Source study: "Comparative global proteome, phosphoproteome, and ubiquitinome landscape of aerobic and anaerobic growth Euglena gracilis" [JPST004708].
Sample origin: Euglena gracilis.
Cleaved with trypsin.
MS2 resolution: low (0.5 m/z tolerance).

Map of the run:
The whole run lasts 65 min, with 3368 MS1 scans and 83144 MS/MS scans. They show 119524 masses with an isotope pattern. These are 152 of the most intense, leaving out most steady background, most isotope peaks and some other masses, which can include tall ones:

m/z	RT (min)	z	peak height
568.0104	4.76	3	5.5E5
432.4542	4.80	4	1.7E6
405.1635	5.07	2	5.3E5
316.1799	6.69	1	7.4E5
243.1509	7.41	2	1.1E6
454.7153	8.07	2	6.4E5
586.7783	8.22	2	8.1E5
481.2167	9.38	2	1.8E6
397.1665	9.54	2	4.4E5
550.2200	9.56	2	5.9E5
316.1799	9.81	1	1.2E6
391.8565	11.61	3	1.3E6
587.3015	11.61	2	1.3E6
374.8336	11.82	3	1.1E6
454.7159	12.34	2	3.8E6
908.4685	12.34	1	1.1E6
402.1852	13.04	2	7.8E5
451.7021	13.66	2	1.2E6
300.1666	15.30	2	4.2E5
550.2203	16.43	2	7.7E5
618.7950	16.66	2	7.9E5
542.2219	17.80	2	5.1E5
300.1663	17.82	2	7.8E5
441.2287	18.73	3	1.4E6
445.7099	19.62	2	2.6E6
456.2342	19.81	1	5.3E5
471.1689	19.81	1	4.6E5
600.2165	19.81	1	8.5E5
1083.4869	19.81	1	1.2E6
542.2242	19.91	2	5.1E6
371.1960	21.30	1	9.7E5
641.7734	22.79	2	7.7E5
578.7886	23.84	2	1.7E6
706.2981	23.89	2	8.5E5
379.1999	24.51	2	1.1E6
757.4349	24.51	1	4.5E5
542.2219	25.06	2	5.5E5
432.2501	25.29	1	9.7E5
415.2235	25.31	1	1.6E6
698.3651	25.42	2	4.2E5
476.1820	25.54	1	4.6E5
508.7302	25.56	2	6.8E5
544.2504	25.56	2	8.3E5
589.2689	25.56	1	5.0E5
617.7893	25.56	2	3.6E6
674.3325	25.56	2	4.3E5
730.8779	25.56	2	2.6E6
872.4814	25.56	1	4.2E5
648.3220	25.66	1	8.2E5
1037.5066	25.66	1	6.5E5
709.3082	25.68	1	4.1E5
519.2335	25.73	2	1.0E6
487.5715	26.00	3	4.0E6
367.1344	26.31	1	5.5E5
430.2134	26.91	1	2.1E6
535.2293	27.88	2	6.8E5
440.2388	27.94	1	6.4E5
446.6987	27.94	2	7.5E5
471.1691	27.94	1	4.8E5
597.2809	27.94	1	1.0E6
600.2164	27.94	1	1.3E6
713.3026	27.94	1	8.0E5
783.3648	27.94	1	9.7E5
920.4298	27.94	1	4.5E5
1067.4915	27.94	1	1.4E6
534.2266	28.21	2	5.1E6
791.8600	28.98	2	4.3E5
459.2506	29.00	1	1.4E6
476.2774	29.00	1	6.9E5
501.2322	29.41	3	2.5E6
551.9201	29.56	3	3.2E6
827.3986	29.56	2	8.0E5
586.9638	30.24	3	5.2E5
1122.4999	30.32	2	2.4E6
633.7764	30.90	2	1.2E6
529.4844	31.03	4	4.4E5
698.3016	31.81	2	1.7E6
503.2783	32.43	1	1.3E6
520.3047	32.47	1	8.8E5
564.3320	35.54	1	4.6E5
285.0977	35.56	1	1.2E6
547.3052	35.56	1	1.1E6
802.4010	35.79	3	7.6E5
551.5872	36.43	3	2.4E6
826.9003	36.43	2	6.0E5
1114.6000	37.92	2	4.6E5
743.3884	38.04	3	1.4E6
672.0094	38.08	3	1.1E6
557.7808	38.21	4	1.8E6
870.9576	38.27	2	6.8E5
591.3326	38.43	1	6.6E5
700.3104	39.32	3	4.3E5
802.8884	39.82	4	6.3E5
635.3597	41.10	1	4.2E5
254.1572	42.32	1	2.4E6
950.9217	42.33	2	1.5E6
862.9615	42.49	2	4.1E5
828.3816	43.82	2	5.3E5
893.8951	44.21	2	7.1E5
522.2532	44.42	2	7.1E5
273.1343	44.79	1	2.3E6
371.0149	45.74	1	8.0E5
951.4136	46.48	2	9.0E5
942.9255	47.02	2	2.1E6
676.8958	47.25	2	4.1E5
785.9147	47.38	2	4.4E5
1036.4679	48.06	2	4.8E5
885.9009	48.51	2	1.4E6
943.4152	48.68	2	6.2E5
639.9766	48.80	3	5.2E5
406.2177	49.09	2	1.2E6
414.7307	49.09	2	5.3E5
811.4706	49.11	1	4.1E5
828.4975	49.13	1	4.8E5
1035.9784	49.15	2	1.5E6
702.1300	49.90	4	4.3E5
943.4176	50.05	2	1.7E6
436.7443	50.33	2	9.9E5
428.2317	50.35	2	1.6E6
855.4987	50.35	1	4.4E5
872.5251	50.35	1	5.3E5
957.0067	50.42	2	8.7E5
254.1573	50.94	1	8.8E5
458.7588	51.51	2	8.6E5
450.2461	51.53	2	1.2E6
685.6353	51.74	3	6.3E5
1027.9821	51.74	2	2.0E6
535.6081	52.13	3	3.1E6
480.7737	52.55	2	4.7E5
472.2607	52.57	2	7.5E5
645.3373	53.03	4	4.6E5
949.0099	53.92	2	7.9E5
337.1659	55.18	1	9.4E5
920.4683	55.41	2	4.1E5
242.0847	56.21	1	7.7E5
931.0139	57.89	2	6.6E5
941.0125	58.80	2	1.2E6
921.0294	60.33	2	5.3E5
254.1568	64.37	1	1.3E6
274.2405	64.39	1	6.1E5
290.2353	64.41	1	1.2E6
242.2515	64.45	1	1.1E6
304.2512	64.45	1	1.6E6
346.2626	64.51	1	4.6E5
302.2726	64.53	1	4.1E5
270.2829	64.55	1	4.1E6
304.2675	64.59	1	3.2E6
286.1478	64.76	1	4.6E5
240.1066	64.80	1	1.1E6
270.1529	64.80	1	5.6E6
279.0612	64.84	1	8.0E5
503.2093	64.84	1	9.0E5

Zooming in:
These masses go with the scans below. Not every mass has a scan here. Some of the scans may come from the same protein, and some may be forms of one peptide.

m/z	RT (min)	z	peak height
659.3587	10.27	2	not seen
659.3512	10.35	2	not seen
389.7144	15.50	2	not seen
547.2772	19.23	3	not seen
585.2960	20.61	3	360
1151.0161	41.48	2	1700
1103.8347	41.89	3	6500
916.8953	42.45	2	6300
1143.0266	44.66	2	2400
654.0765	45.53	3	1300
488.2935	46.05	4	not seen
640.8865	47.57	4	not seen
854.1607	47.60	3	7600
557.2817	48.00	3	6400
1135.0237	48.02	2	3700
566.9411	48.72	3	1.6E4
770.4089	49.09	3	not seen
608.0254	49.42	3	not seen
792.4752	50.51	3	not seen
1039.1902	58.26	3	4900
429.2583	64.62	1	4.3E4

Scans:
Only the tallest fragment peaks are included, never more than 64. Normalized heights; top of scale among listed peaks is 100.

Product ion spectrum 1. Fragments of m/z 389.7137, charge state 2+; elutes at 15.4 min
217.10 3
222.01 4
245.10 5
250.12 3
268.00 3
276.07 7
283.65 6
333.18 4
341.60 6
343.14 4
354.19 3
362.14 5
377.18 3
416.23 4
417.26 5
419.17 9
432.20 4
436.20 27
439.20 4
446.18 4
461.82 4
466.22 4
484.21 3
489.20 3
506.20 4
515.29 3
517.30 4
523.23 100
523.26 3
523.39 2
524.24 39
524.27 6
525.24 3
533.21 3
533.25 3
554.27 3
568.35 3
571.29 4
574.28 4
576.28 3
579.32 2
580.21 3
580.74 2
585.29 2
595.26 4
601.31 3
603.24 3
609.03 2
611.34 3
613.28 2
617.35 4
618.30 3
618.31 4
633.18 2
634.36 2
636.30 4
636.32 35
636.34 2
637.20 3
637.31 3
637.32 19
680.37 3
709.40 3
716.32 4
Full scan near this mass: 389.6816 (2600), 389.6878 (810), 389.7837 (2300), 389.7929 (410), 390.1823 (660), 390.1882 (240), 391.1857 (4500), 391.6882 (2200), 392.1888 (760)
Fragment annotation: 436.20 [y4], 523.23 [y5], 636.32 [y6], 343.14 [b4], 419.17 [y4-NH3]
Match: AAISGFGR
Confidence in the match: 90%

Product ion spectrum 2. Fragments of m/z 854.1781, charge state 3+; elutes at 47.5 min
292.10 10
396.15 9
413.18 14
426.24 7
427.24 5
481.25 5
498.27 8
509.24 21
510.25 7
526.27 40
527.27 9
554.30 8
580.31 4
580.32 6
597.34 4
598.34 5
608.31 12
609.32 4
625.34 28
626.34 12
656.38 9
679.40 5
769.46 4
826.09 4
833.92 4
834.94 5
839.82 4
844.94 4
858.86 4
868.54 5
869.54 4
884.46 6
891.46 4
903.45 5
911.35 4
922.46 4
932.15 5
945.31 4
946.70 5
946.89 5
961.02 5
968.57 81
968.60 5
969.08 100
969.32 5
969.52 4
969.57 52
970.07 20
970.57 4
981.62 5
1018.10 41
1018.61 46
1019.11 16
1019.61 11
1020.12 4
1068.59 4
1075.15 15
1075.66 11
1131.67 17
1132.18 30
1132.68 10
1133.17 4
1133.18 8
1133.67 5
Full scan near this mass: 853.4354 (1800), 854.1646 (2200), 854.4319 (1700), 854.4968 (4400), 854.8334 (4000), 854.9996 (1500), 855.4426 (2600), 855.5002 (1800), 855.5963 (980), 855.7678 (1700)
Fragment annotation: 656.38 [y6], 769.46 [y7], 868.54 [y8], 981.62 [y9], 826.09 [y17²⁺], 969.08 [y20²⁺], 1018.61 [y21²⁺], 1075.15 [y22²⁺], 1132.18 [y23²⁺], 413.18 [b5], 526.27 [b6], 625.34 [b7], 1068.59 [b12], 396.15 [b5-NH3], 509.24 [b6-NH3], 608.31 [b7-NH3], 498.27 [a6 or y15³⁺], 510.25 [b6-NH3 13C], 527.27 [b6 13C], 609.32 [b7-NH3 13C], 626.34 [b7 13C]
Match: AGAVNIVPTSTGAAKAVALVLPNLKGK
Confidence in the match: 90%

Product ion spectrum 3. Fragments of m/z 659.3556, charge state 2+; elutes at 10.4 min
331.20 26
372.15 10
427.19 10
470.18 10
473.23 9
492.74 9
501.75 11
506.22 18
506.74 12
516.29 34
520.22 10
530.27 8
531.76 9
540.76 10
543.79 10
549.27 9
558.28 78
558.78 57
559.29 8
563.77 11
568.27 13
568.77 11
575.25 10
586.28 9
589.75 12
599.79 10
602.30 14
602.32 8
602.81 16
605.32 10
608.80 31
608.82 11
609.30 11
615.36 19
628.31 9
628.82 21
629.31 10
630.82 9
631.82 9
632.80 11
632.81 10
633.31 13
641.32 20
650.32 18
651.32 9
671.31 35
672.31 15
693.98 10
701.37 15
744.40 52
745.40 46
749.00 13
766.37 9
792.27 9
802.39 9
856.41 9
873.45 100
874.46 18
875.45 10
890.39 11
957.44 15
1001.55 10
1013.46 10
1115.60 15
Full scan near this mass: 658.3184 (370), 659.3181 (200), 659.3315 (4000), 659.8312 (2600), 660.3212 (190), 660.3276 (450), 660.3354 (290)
Fragment annotation: 331.20 [y3], 516.29 [y5], 615.36 [y6], 744.40 [y7], 873.45 [y8], 1115.60 [y9], 558.28 [y9²⁺], 608.80 [y10²⁺], 802.39 [b6], 856.41 [y8-NH3], 427.19 [b3-H2O], 650.32 [precursor-H2O²⁺], 874.46 [y8 13C]
Match: TTK(+114.04)EEVNAALK
Confidence in the match: 99%

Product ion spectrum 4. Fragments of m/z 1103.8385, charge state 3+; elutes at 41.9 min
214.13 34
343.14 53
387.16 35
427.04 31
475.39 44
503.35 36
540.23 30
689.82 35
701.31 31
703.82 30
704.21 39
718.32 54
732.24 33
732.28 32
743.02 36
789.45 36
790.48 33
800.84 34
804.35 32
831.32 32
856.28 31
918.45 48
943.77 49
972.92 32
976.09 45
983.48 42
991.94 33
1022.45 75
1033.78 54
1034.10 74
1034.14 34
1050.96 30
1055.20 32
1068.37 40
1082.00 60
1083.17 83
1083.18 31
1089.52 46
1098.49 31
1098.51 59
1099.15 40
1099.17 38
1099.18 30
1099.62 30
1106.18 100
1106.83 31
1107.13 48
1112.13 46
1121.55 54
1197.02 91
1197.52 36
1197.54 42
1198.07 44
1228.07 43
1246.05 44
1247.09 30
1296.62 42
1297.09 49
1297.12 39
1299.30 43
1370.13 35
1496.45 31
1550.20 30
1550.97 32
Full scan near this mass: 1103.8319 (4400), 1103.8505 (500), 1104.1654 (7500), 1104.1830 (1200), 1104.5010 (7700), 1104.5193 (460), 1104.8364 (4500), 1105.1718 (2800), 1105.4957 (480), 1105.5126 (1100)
Fragment annotation: 1121.55 [y10], 856.28 [y15²⁺], 1022.45 [y18²⁺], 1050.96 [y19²⁺], 1197.02 [y21²⁺], 1246.05 [y22²⁺], 1296.62 [y23²⁺], 1370.13 [y24²⁺], 718.32 [b6], 918.45 [b8], 800.84 [b14²⁺], 214.13 [y2-H2O], 701.31 [y19³⁺ or b6-NH3]
Match: VLDENFTVQYGTMTTTHSYTGDQM(+15.99)ILDGR
Confidence in the match: 85%

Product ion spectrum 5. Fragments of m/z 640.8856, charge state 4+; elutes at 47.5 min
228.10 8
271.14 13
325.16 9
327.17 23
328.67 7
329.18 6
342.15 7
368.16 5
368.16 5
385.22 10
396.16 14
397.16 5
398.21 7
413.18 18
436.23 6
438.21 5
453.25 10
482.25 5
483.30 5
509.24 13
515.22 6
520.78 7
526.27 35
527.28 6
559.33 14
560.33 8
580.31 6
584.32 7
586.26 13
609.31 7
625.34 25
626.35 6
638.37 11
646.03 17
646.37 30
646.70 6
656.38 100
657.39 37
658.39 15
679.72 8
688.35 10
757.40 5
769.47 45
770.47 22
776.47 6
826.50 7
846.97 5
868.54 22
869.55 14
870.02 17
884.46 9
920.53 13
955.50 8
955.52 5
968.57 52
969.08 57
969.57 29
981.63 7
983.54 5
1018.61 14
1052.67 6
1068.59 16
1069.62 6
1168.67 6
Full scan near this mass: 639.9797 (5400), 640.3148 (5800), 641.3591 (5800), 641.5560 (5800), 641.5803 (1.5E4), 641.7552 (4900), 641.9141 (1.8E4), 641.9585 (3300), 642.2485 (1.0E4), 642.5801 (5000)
The same neutral mass as scan 2, at another charge and at about the same time. The peaks in common include that scan's b12, y6, y7, y8, y9, y17²⁺, y20²⁺ and y21²⁺.
Fragment annotation: 559.33 [y5], 656.38 [y6], 328.67 [y6²⁺], 769.47 [y7], 868.54 [y8], 981.63 [y9], 1052.67 [y10], 826.50 [y17²⁺], 870.02 [y18²⁺], 920.53 [y19²⁺], 969.08 [y20²⁺], 646.37 [y20³⁺], 1018.61 [y21²⁺], 413.18 [b5], 526.27 [b6], 625.34 [b7], 1068.59 [b12], 846.97 [b19²⁺], 638.37 [y6-H2O], 396.16 [b5-NH3], 509.24 [b6-NH3], 271.14 [a4], 983.54 [a11], 385.22 [a5 or y7²⁺], 397.16 [b5-NH3 13C], 527.28 [b6 13C], 626.35 [b7 13C], 657.39 [y6 13C], 770.47 [y7 13C], 1069.62 [b12 13C]
Match: AGAVNIVPTSTGAAKAVALVLPNLKGK
Confidence in the match: 99%

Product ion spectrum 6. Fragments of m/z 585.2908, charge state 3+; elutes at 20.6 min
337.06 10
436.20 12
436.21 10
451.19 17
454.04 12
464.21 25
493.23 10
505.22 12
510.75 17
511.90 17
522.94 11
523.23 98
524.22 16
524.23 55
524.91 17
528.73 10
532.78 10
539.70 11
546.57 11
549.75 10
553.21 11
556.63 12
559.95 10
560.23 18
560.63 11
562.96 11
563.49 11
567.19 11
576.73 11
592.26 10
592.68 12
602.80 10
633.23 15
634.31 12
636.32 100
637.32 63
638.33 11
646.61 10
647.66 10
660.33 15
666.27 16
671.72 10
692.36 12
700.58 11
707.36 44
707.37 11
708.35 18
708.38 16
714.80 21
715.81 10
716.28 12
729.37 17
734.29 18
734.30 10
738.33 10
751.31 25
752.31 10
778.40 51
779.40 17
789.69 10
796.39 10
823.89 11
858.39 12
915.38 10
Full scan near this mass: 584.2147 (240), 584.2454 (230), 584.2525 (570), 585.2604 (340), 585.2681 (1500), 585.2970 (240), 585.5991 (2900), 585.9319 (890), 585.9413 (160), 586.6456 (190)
Relative to scan 1, the neutral mass is about 975.44 Da heavier. Recurring here: scan 1's y4, y5 and y6.
Fragment annotation: 436.20 [y4], 523.23 [y5], 636.32 [y6], 707.36 [y7], 778.40 [y8], 510.75 [y9²⁺], 633.23 [b6], 734.29 [b7], 559.95 [b10²⁺], 505.22 [y5-H2O], 716.28 [b7-H2O], 779.40 [y8 13C]
Match: YPGNSNTK(+114.04)AAISGFGR
Confidence in the match: 99%

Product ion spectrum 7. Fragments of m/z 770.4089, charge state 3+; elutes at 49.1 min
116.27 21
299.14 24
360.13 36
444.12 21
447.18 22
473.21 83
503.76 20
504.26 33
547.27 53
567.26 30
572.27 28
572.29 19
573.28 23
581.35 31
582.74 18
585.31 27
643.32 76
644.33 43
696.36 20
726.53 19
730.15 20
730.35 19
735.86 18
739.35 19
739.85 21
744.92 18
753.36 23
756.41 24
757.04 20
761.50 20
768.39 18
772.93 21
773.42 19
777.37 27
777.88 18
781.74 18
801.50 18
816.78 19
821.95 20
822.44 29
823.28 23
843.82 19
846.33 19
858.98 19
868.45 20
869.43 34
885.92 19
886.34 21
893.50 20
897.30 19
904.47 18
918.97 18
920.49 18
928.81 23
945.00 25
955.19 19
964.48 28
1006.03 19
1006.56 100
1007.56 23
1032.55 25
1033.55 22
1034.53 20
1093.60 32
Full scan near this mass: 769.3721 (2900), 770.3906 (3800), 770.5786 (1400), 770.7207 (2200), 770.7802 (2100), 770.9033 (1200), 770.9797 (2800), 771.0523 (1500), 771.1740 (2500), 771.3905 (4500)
Fragment annotation: 581.35 [y5], 1006.56 [y9], 504.26 [y9²⁺], 1093.60 [y10], 547.27 [y10²⁺], 777.37 [y15²⁺], 869.43 [y17²⁺], 918.97 [y18²⁺], 360.13 [b3], 473.21 [b4], 572.27 [b5], 643.32 [b6], 756.41 [b7], 1007.56 [y9 13C]
Match: PFDIVAINAGSMSPEQAAHLLK
Confidence in the match: 90%

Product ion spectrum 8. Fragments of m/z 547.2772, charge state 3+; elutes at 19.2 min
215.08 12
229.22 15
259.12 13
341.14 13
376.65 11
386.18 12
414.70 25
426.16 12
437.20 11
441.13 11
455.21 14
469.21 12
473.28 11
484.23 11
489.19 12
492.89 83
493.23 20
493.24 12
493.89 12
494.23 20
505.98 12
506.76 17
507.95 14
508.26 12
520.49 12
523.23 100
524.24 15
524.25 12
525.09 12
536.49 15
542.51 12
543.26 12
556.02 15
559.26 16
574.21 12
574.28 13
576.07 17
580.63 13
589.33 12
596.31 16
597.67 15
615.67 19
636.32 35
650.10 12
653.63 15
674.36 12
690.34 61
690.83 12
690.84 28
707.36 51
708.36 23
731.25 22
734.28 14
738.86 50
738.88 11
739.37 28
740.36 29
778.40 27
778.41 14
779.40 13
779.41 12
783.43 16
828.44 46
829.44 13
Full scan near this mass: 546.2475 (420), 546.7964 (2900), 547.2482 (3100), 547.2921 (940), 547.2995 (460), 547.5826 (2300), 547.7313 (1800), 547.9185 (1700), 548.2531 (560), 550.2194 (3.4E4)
Compared with scan 6, the neutral mass is about 114.04 Da lighter. Shared peaks include that scan's b7, y5, y6, y7 and y8.
Fragment annotation: 523.23 [y5], 636.32 [y6], 707.36 [y7], 778.40 [y8], 690.34 [y14²⁺], 738.86 [y15²⁺], 492.89 [y15³⁺], 734.28 [b7], 559.26 [b11²⁺], 524.24 [y5 13C], 708.36 [y7 13C]
Match: YPGNSNTKAAISGFGR
Confidence in the match: 90%

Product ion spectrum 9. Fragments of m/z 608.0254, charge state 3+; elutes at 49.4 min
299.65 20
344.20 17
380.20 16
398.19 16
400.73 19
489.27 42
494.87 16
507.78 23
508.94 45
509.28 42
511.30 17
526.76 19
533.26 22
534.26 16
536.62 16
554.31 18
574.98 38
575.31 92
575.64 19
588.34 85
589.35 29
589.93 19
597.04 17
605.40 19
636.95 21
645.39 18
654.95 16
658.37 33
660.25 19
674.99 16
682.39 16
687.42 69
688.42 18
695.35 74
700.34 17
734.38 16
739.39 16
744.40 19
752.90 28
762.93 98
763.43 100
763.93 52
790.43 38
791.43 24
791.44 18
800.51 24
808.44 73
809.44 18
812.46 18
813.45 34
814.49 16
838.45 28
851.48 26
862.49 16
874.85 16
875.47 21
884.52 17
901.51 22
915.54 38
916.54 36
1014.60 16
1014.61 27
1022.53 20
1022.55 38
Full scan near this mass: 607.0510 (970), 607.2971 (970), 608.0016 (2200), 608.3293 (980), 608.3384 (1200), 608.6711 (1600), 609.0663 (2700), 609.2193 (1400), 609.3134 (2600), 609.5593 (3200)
Fragment annotation: 489.27 [y4], 588.34 [y5], 687.42 [y6], 800.51 [y7], 400.73 [y7²⁺], 915.54 [y8], 1014.61 [y9], 507.78 [y9²⁺], 763.43 [y14²⁺], 508.94 [y14³⁺], 813.45 [y15²⁺], 862.49 [y16²⁺], 575.31 [y16³⁺], 509.28 [b5], 695.35 [b7], 808.44 [b8], 1022.55 [b10], 838.45 [b16²⁺], 658.37 [b13-H2O²⁺], 344.20 [y3-NH3 or y6²⁺], 589.35 [y5 13C], 688.42 [y6 13C], 809.44 [b8 13C]
Match: VPTPNVSIVDLVVKVDK
Confidence in the match: 99%

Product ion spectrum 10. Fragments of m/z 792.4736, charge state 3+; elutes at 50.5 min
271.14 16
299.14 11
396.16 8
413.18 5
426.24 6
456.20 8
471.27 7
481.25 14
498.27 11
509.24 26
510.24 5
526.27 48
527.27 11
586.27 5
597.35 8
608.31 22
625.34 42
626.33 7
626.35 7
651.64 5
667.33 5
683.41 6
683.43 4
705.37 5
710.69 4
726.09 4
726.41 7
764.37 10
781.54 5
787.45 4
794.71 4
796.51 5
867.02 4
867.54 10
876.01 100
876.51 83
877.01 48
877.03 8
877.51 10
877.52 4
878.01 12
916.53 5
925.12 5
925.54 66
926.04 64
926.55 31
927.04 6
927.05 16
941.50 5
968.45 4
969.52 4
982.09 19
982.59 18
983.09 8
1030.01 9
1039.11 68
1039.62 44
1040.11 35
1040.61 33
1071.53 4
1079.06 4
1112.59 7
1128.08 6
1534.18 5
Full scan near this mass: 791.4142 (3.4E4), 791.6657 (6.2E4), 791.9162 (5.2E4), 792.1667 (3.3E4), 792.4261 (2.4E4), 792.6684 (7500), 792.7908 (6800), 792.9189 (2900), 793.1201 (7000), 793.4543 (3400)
Against scan 2, the neutral mass is about 185.11 Da lighter. The peaks in common include scan 2's b5, b6 and b7. Moved by the same mass: scan 2's y6 to 471.27 (y4 here), y8 to 683.41 (y6 here), y9 to 796.51 (y7 here).
Fragment annotation: 471.27 [y4], 683.41 [y6], 796.51 [y7], 867.54 [y8], 876.01 [y18²⁺], 925.54 [y19²⁺], 982.09 [y20²⁺], 1039.11 [y21²⁺], 299.14 [b4], 413.18 [b5], 526.27 [b6], 625.34 [b7], 867.02 [y18-H2O²⁺], 916.53 [y19-H2O²⁺], 1030.01 [y21-H2O²⁺], 396.16 [b5-NH3], 509.24 [b6-NH3], 608.31 [b7-NH3], 781.54 [b18-H2O²⁺], 271.14 [a4], 498.27 [a6], 510.24 [b6-NH3 13C], 527.27 [b6 13C], 626.33 [b7 13C]
Match: AGAVNIVPTSTGAAKAVALVLPNLK
Confidence in the match: 90%

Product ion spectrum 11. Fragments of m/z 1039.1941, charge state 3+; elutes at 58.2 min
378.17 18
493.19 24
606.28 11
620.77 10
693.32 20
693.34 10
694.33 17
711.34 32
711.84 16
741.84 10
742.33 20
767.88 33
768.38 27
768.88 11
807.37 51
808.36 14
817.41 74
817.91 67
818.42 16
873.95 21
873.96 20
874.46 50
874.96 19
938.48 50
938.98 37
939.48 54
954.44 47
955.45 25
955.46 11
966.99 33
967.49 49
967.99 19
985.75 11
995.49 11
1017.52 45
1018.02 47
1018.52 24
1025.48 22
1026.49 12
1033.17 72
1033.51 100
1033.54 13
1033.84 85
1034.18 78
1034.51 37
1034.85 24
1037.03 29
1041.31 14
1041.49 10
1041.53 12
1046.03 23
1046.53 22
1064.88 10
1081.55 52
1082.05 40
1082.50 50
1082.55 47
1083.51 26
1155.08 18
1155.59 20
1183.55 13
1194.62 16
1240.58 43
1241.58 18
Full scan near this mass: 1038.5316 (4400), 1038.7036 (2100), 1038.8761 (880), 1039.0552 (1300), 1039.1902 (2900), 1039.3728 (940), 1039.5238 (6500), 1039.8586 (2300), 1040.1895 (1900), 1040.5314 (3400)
Fragment annotation: 378.17 [y4], 493.19 [y5], 606.28 [y6], 693.32 [y7], 807.37 [y8], 954.44 [y9], 1025.48 [y10], 1082.50 [y11], 1183.55 [y12], 1240.58 [y13], 620.77 [y13²⁺], 742.33 [y15²⁺], 711.34 [b13²⁺], 767.88 [b14²⁺], 817.41 [b15²⁺], 874.46 [b16²⁺], 938.48 [b17²⁺], 967.49 [b18²⁺], 1018.02 [b19²⁺], 1046.03 [b20²⁺], 1081.55 [b21²⁺], 1155.59 [b22²⁺], 1037.03 [b20-H2O²⁺], 1033.51 [precursor-H2O³⁺], 808.36 [y8 13C], 955.45 [y9 13C], 1026.49 [y10 13C], 1241.58 [y13 13C]
Match: DPAQAPWKELGVEIVIEGTGAFNSLDGSSK
Confidence in the match: 90%

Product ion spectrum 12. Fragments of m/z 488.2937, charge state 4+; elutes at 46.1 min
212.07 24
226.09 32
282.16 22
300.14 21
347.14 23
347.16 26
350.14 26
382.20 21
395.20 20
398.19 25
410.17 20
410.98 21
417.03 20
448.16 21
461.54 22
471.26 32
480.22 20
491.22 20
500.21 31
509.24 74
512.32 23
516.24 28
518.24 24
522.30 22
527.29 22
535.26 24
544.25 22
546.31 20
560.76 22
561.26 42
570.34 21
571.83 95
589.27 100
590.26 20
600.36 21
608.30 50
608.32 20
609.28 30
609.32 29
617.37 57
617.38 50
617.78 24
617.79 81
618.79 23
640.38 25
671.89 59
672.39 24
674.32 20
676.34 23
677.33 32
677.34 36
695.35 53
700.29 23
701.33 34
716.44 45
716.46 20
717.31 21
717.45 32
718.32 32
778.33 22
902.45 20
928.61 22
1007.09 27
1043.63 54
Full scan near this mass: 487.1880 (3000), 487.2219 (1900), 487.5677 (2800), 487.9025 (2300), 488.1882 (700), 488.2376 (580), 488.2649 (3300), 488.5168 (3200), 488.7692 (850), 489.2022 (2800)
Relative to scan 9, the neutral mass is about 128.09 Da heavier. The peaks in common include that scan's b5 and b7. Moved by the same mass, divided by the ion's charge: scan 9's b16²⁺ to 902.45 (b17²⁺ here), y4 to 617.37 (y5 here), y5 to 716.44 (y6 here), y7 to 928.61 (y8 here), y8 to 1043.63 (y9 here).
Fragment annotation: 617.37 [y5], 716.44 [y6], 928.61 [y8], 1043.63 [y9], 522.30 [y9²⁺], 571.83 [y10²⁺], 671.89 [y12²⁺], 778.33 [y14²⁺], 395.20 [b4], 509.24 [b5], 608.30 [b6], 695.35 [b7], 902.45 [b17²⁺], 600.36 [y5-NH3], 491.22 [b5-H2O], 677.34 [b7-H2O], 617.78 [b12²⁺ or y17³⁺]
Match: VPTPNVSIVDLVVKVDKK
Confidence in the match: 99%

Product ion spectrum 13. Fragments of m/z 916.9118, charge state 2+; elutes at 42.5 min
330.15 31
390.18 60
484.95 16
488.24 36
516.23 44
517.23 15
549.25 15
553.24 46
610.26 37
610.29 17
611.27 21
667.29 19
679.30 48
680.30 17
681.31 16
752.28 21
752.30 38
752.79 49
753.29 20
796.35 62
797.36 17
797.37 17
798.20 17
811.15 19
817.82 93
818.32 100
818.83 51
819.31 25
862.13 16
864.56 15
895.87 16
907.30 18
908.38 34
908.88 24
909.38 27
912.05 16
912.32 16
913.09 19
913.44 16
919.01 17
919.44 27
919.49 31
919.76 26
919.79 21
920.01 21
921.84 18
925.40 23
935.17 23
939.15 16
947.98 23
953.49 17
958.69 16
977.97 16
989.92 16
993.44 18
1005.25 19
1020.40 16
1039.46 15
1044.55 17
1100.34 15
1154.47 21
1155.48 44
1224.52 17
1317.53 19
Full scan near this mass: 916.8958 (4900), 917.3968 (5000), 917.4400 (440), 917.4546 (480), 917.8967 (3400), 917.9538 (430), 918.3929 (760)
Fragment annotation: 390.18 [y3], 553.24 [y4], 610.26 [y5], 796.35 [y6], 925.40 [y7], 1039.46 [y8], 1154.47 [y9], 1317.53 [y10], 752.79 [y11²⁺], 818.32 [y12²⁺], 330.15 [b3], 516.23 [b4], 679.30 [b5], 1020.40 [b8-NH3], 488.24 [a4], 517.23 [b4 13C], 680.30 [b5 13C], 797.36 [y6 13C]
Match: VVMWYDNEWGYSQR
Confidence in the match: 99%

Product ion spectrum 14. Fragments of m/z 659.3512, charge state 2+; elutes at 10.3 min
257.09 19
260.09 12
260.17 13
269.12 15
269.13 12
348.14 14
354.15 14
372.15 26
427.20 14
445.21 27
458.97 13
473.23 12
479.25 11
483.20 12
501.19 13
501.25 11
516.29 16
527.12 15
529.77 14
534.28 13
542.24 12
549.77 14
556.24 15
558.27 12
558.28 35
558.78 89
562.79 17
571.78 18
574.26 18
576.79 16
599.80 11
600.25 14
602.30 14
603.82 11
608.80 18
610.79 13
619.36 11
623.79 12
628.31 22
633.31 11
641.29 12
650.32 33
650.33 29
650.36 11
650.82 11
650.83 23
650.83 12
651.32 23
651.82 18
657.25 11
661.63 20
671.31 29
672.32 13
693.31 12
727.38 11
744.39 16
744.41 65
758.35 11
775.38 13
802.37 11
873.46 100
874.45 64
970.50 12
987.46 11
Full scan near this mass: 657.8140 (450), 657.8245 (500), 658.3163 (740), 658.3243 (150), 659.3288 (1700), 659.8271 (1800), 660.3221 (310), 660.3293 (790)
Same precursor as scan 3 and at about the same time. Shared peaks include scan 3's b6, y5, y7, y8, y9²⁺ and y10²⁺.
Fragment annotation: 260.17 [y2], 516.29 [y5], 744.41 [y7], 873.46 [y8], 558.78 [y9²⁺], 608.80 [y10²⁺], 445.21 [b3], 574.26 [b4], 802.37 [b6], 987.46 [b8], 727.38 [y7-NH3], 427.20 [b3-H2O], 556.24 [b4-H2O], 650.32 [precursor-H2O²⁺], 874.45 [y8 13C]
Match: TTK(+114.04)EEVNAALK
Confidence in the match: 99%

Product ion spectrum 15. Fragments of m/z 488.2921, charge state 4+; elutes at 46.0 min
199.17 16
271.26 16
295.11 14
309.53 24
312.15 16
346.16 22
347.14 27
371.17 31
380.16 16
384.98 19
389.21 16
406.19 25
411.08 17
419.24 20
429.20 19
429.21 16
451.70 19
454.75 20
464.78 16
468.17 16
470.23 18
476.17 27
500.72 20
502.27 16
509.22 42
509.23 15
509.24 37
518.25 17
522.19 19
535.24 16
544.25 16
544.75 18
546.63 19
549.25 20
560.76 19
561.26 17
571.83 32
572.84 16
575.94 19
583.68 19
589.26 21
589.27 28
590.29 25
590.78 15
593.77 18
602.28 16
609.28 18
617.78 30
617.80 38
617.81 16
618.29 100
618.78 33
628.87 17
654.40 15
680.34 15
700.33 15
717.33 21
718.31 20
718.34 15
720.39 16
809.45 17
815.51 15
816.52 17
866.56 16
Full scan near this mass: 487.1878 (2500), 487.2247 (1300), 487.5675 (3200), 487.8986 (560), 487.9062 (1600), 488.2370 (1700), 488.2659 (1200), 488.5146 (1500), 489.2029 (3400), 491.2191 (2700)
Relative to scan 9, the neutral mass is about 128.08 Da heavier. Shared peaks include that scan's b5. Shifted by that mass, divided by the ion's charge: that scan's y6 to 815.51 (y7 here), y9²⁺ to 571.83 (y10²⁺ here).
Fragment annotation: 815.51 [y7], 571.83 [y10²⁺], 628.87 [y11²⁺], 509.22 [b5], 454.75 [b9²⁺], 618.29 [b12²⁺]
Match: VPTPNVSIVDLVVKVDKK
Confidence in the match: 90%

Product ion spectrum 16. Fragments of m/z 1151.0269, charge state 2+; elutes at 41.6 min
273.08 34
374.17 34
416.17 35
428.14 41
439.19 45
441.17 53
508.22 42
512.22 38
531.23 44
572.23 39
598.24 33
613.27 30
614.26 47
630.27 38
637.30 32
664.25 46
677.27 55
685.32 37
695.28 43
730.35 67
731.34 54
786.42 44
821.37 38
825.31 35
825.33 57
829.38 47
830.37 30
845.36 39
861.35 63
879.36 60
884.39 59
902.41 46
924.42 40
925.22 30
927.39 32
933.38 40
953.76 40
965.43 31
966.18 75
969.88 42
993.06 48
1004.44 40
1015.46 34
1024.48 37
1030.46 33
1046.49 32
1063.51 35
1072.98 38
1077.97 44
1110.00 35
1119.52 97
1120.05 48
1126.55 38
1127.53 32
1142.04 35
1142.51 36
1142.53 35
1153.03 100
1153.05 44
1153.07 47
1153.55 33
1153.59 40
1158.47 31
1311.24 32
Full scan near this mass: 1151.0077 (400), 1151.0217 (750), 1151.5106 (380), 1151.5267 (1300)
Fragment annotation: 508.22 [y4], 637.30 [y5], 825.33 [y7], 924.42 [y8], 1158.47 [y10], 786.42 [y14²⁺], 965.43 [y18²⁺], 273.08 [b3], 730.35 [b8], 845.36 [b9], 902.41 [b10], 1030.46 [b11], 441.17 [b5-H2O], 512.22 [b6-H2O], 613.27 [b7-H2O], 884.39 [b10-H2O], 1142.04 [precursor-H2O²⁺]
Match: GTNVSATVDGQLSM(+15.99)VMGEDM(+15.99)VK
Confidence in the match: 98%

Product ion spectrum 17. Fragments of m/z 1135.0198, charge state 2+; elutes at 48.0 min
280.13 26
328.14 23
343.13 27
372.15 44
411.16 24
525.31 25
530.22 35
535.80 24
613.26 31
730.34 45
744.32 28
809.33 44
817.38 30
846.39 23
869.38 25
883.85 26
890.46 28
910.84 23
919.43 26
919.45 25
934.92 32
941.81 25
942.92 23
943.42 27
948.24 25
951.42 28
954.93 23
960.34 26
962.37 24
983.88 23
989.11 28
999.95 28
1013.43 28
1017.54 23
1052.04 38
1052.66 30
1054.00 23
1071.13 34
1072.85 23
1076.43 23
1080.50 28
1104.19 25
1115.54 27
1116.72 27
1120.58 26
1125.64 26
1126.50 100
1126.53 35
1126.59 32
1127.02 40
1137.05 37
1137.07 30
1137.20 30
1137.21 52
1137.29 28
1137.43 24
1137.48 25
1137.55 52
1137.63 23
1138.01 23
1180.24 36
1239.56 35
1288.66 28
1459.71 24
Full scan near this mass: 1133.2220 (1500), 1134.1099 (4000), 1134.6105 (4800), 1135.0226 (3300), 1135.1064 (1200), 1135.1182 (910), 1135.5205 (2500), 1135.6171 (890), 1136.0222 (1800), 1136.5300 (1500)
Fragment annotation: 809.33 [y7], 1239.56 [y11], 372.15 [b4], 530.22 [b6], 730.34 [b8], 890.46 [y8-H2O], 613.26 [b7-H2O], 1013.43 [b11-NH3], 817.38 [a9], 1115.54 [a12]
Match: GTNVSATVDGQLSMVMGEDMVK
Confidence in the match: 90%

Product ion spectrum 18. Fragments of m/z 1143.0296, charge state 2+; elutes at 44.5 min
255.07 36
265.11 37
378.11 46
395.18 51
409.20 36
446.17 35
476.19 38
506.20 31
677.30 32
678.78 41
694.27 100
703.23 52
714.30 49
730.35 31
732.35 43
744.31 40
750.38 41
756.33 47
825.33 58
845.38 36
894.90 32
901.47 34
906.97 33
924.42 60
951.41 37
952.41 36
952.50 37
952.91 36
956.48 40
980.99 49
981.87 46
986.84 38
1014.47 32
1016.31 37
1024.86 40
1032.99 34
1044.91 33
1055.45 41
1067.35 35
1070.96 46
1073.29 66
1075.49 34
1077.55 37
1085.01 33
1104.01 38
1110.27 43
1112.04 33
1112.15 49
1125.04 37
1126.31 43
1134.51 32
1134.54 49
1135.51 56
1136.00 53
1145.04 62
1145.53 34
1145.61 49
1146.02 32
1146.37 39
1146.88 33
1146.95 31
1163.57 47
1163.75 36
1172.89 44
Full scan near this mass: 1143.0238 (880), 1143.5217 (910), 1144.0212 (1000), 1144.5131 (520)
Relative to scan 16, the neutral mass is about 15.99 Da lighter. Shared peaks include scan 16's b8, b9, y7 and y8.
Fragment annotation: 694.27 [y6], 825.33 [y7], 924.42 [y8], 1055.45 [y9], 730.35 [b8], 845.38 [b9], 255.07 [b3-H2O]
Match: GTNVSATVDGQLSMVMGEDM(+15.99)VK
Confidence in the match: 65%
Other contenders: GTNVSATVDGQLSMVM(+15.99)GEDMVK [25%]

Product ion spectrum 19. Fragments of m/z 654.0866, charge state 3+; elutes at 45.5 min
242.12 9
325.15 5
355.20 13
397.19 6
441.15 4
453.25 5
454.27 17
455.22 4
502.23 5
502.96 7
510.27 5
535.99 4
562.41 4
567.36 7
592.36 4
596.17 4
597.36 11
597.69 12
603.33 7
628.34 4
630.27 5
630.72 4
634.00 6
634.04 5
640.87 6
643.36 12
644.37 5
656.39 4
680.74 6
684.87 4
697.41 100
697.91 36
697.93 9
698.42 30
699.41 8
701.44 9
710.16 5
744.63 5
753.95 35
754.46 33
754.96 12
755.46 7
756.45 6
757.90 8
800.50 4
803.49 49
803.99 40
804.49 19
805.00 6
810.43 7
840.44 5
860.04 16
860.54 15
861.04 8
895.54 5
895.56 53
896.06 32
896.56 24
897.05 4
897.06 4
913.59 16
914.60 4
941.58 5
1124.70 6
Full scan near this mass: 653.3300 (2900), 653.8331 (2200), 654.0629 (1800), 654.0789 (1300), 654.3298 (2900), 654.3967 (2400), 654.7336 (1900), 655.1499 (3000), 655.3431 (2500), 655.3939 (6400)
Fragment annotation: 643.36 [y6], 941.58 [y9], 697.41 [y13²⁺], 753.95 [y14²⁺], 803.49 [y15²⁺], 860.04 [y16²⁺], 895.56 [y17²⁺], 597.69 [y17³⁺], 242.12 [b3], 355.20 [b4], 454.27 [b5], 567.36 [b6], 510.27 [b10²⁺], 455.22 [b5 13C], 644.37 [y6 13C]
Match: AVALVLPNLKGKLNGIALR
Confidence in the match: 99%

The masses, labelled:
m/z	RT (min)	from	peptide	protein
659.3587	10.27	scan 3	TTK(+114.04)EEVNAALK	Glyceraldehyde-3-phosphate dehydrogenase (A0A0S3IUP6)
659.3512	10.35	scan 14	TTK(+114.04)EEVNAALK	Glyceraldehyde-3-phosphate dehydrogenase (A0A0S3IUP6)
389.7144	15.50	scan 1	AAISGFGR	Glyceraldehyde-3-phosphate dehydrogenase (A0A0S3IUP6)
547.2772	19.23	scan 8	YPGNSNTKAAISGFGR	Glyceraldehyde-3-phosphate dehydrogenase (A0A0S3IUP6)
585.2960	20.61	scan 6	YPGNSNTK(+114.04)AAISGFGR	Glyceraldehyde-3-phosphate dehydrogenase (A0A0S3IUP6)
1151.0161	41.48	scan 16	GTNVSATVDGQLSM(+15.99)VMGEDM(+15.99)VK	Glyceraldehyde-3-phosphate dehydrogenase (A0A0S3IUP6)
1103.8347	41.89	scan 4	VLDENFTVQYGTMTTTHSYTGDQM(+15.99)ILDGR	Glyceraldehyde-3-phosphate dehydrogenase (A0A0S3IUP6)
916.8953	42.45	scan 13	VVMWYDNEWGYSQR	Glyceraldehyde-3-phosphate dehydrogenase (A0A0S3IUP6)
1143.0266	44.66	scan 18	GTNVSATVDGQLSMVMGEDM(+15.99)VK (site uncertain)	Glyceraldehyde-3-phosphate dehydrogenase (A0A0S3IUP6)
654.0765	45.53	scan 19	AVALVLPNLKGKLNGIALR	Glyceraldehyde-3-phosphate dehydrogenase (A0A0S3IUP6)
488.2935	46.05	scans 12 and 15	VPTPNVSIVDLVVKVDKK	Glyceraldehyde-3-phosphate dehydrogenase (A0A0S3IUP6)
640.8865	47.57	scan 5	AGAVNIVPTSTGAAKAVALVLPNLKGK	Glyceraldehyde-3-phosphate dehydrogenase (A0A0S3IUP6)
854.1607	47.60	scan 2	AGAVNIVPTSTGAAKAVALVLPNLKGK	Glyceraldehyde-3-phosphate dehydrogenase (A0A0S3IUP6)
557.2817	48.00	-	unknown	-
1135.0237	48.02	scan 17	GTNVSATVDGQLSMVMGEDMVK	Glyceraldehyde-3-phosphate dehydrogenase (A0A0S3IUP6)
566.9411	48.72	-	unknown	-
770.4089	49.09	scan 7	PFDIVAINAGSMSPEQAAHLLK	Glyceraldehyde-3-phosphate dehydrogenase (A0A0S3IUP6)
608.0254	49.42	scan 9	VPTPNVSIVDLVVKVDK	Glyceraldehyde-3-phosphate dehydrogenase (A0A0S3IUP6)
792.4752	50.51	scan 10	AGAVNIVPTSTGAAKAVALVLPNLK	Glyceraldehyde-3-phosphate dehydrogenase (A0A0S3IUP6)
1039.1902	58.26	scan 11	DPAQAPWKELGVEIVIEGTGAFNSLDGSSK	Glyceraldehyde-3-phosphate dehydrogenase (A0A0S3IUP6)
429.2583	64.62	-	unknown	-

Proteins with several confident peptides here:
- Scans 1, 2, 3, 4, 5, 6, 7, 8, 9, 10, 11, 12, 13, 14, 15, 16, 17, 18 and 19: 13 peptides of Glyceraldehyde-3-phosphate dehydrogenase (A0A0S3IUP6, Euglena gracilis). These scans cover residues 121-136, 152-173, 206-235, 289-317, 326-388 and 413-448 of its 460 residues.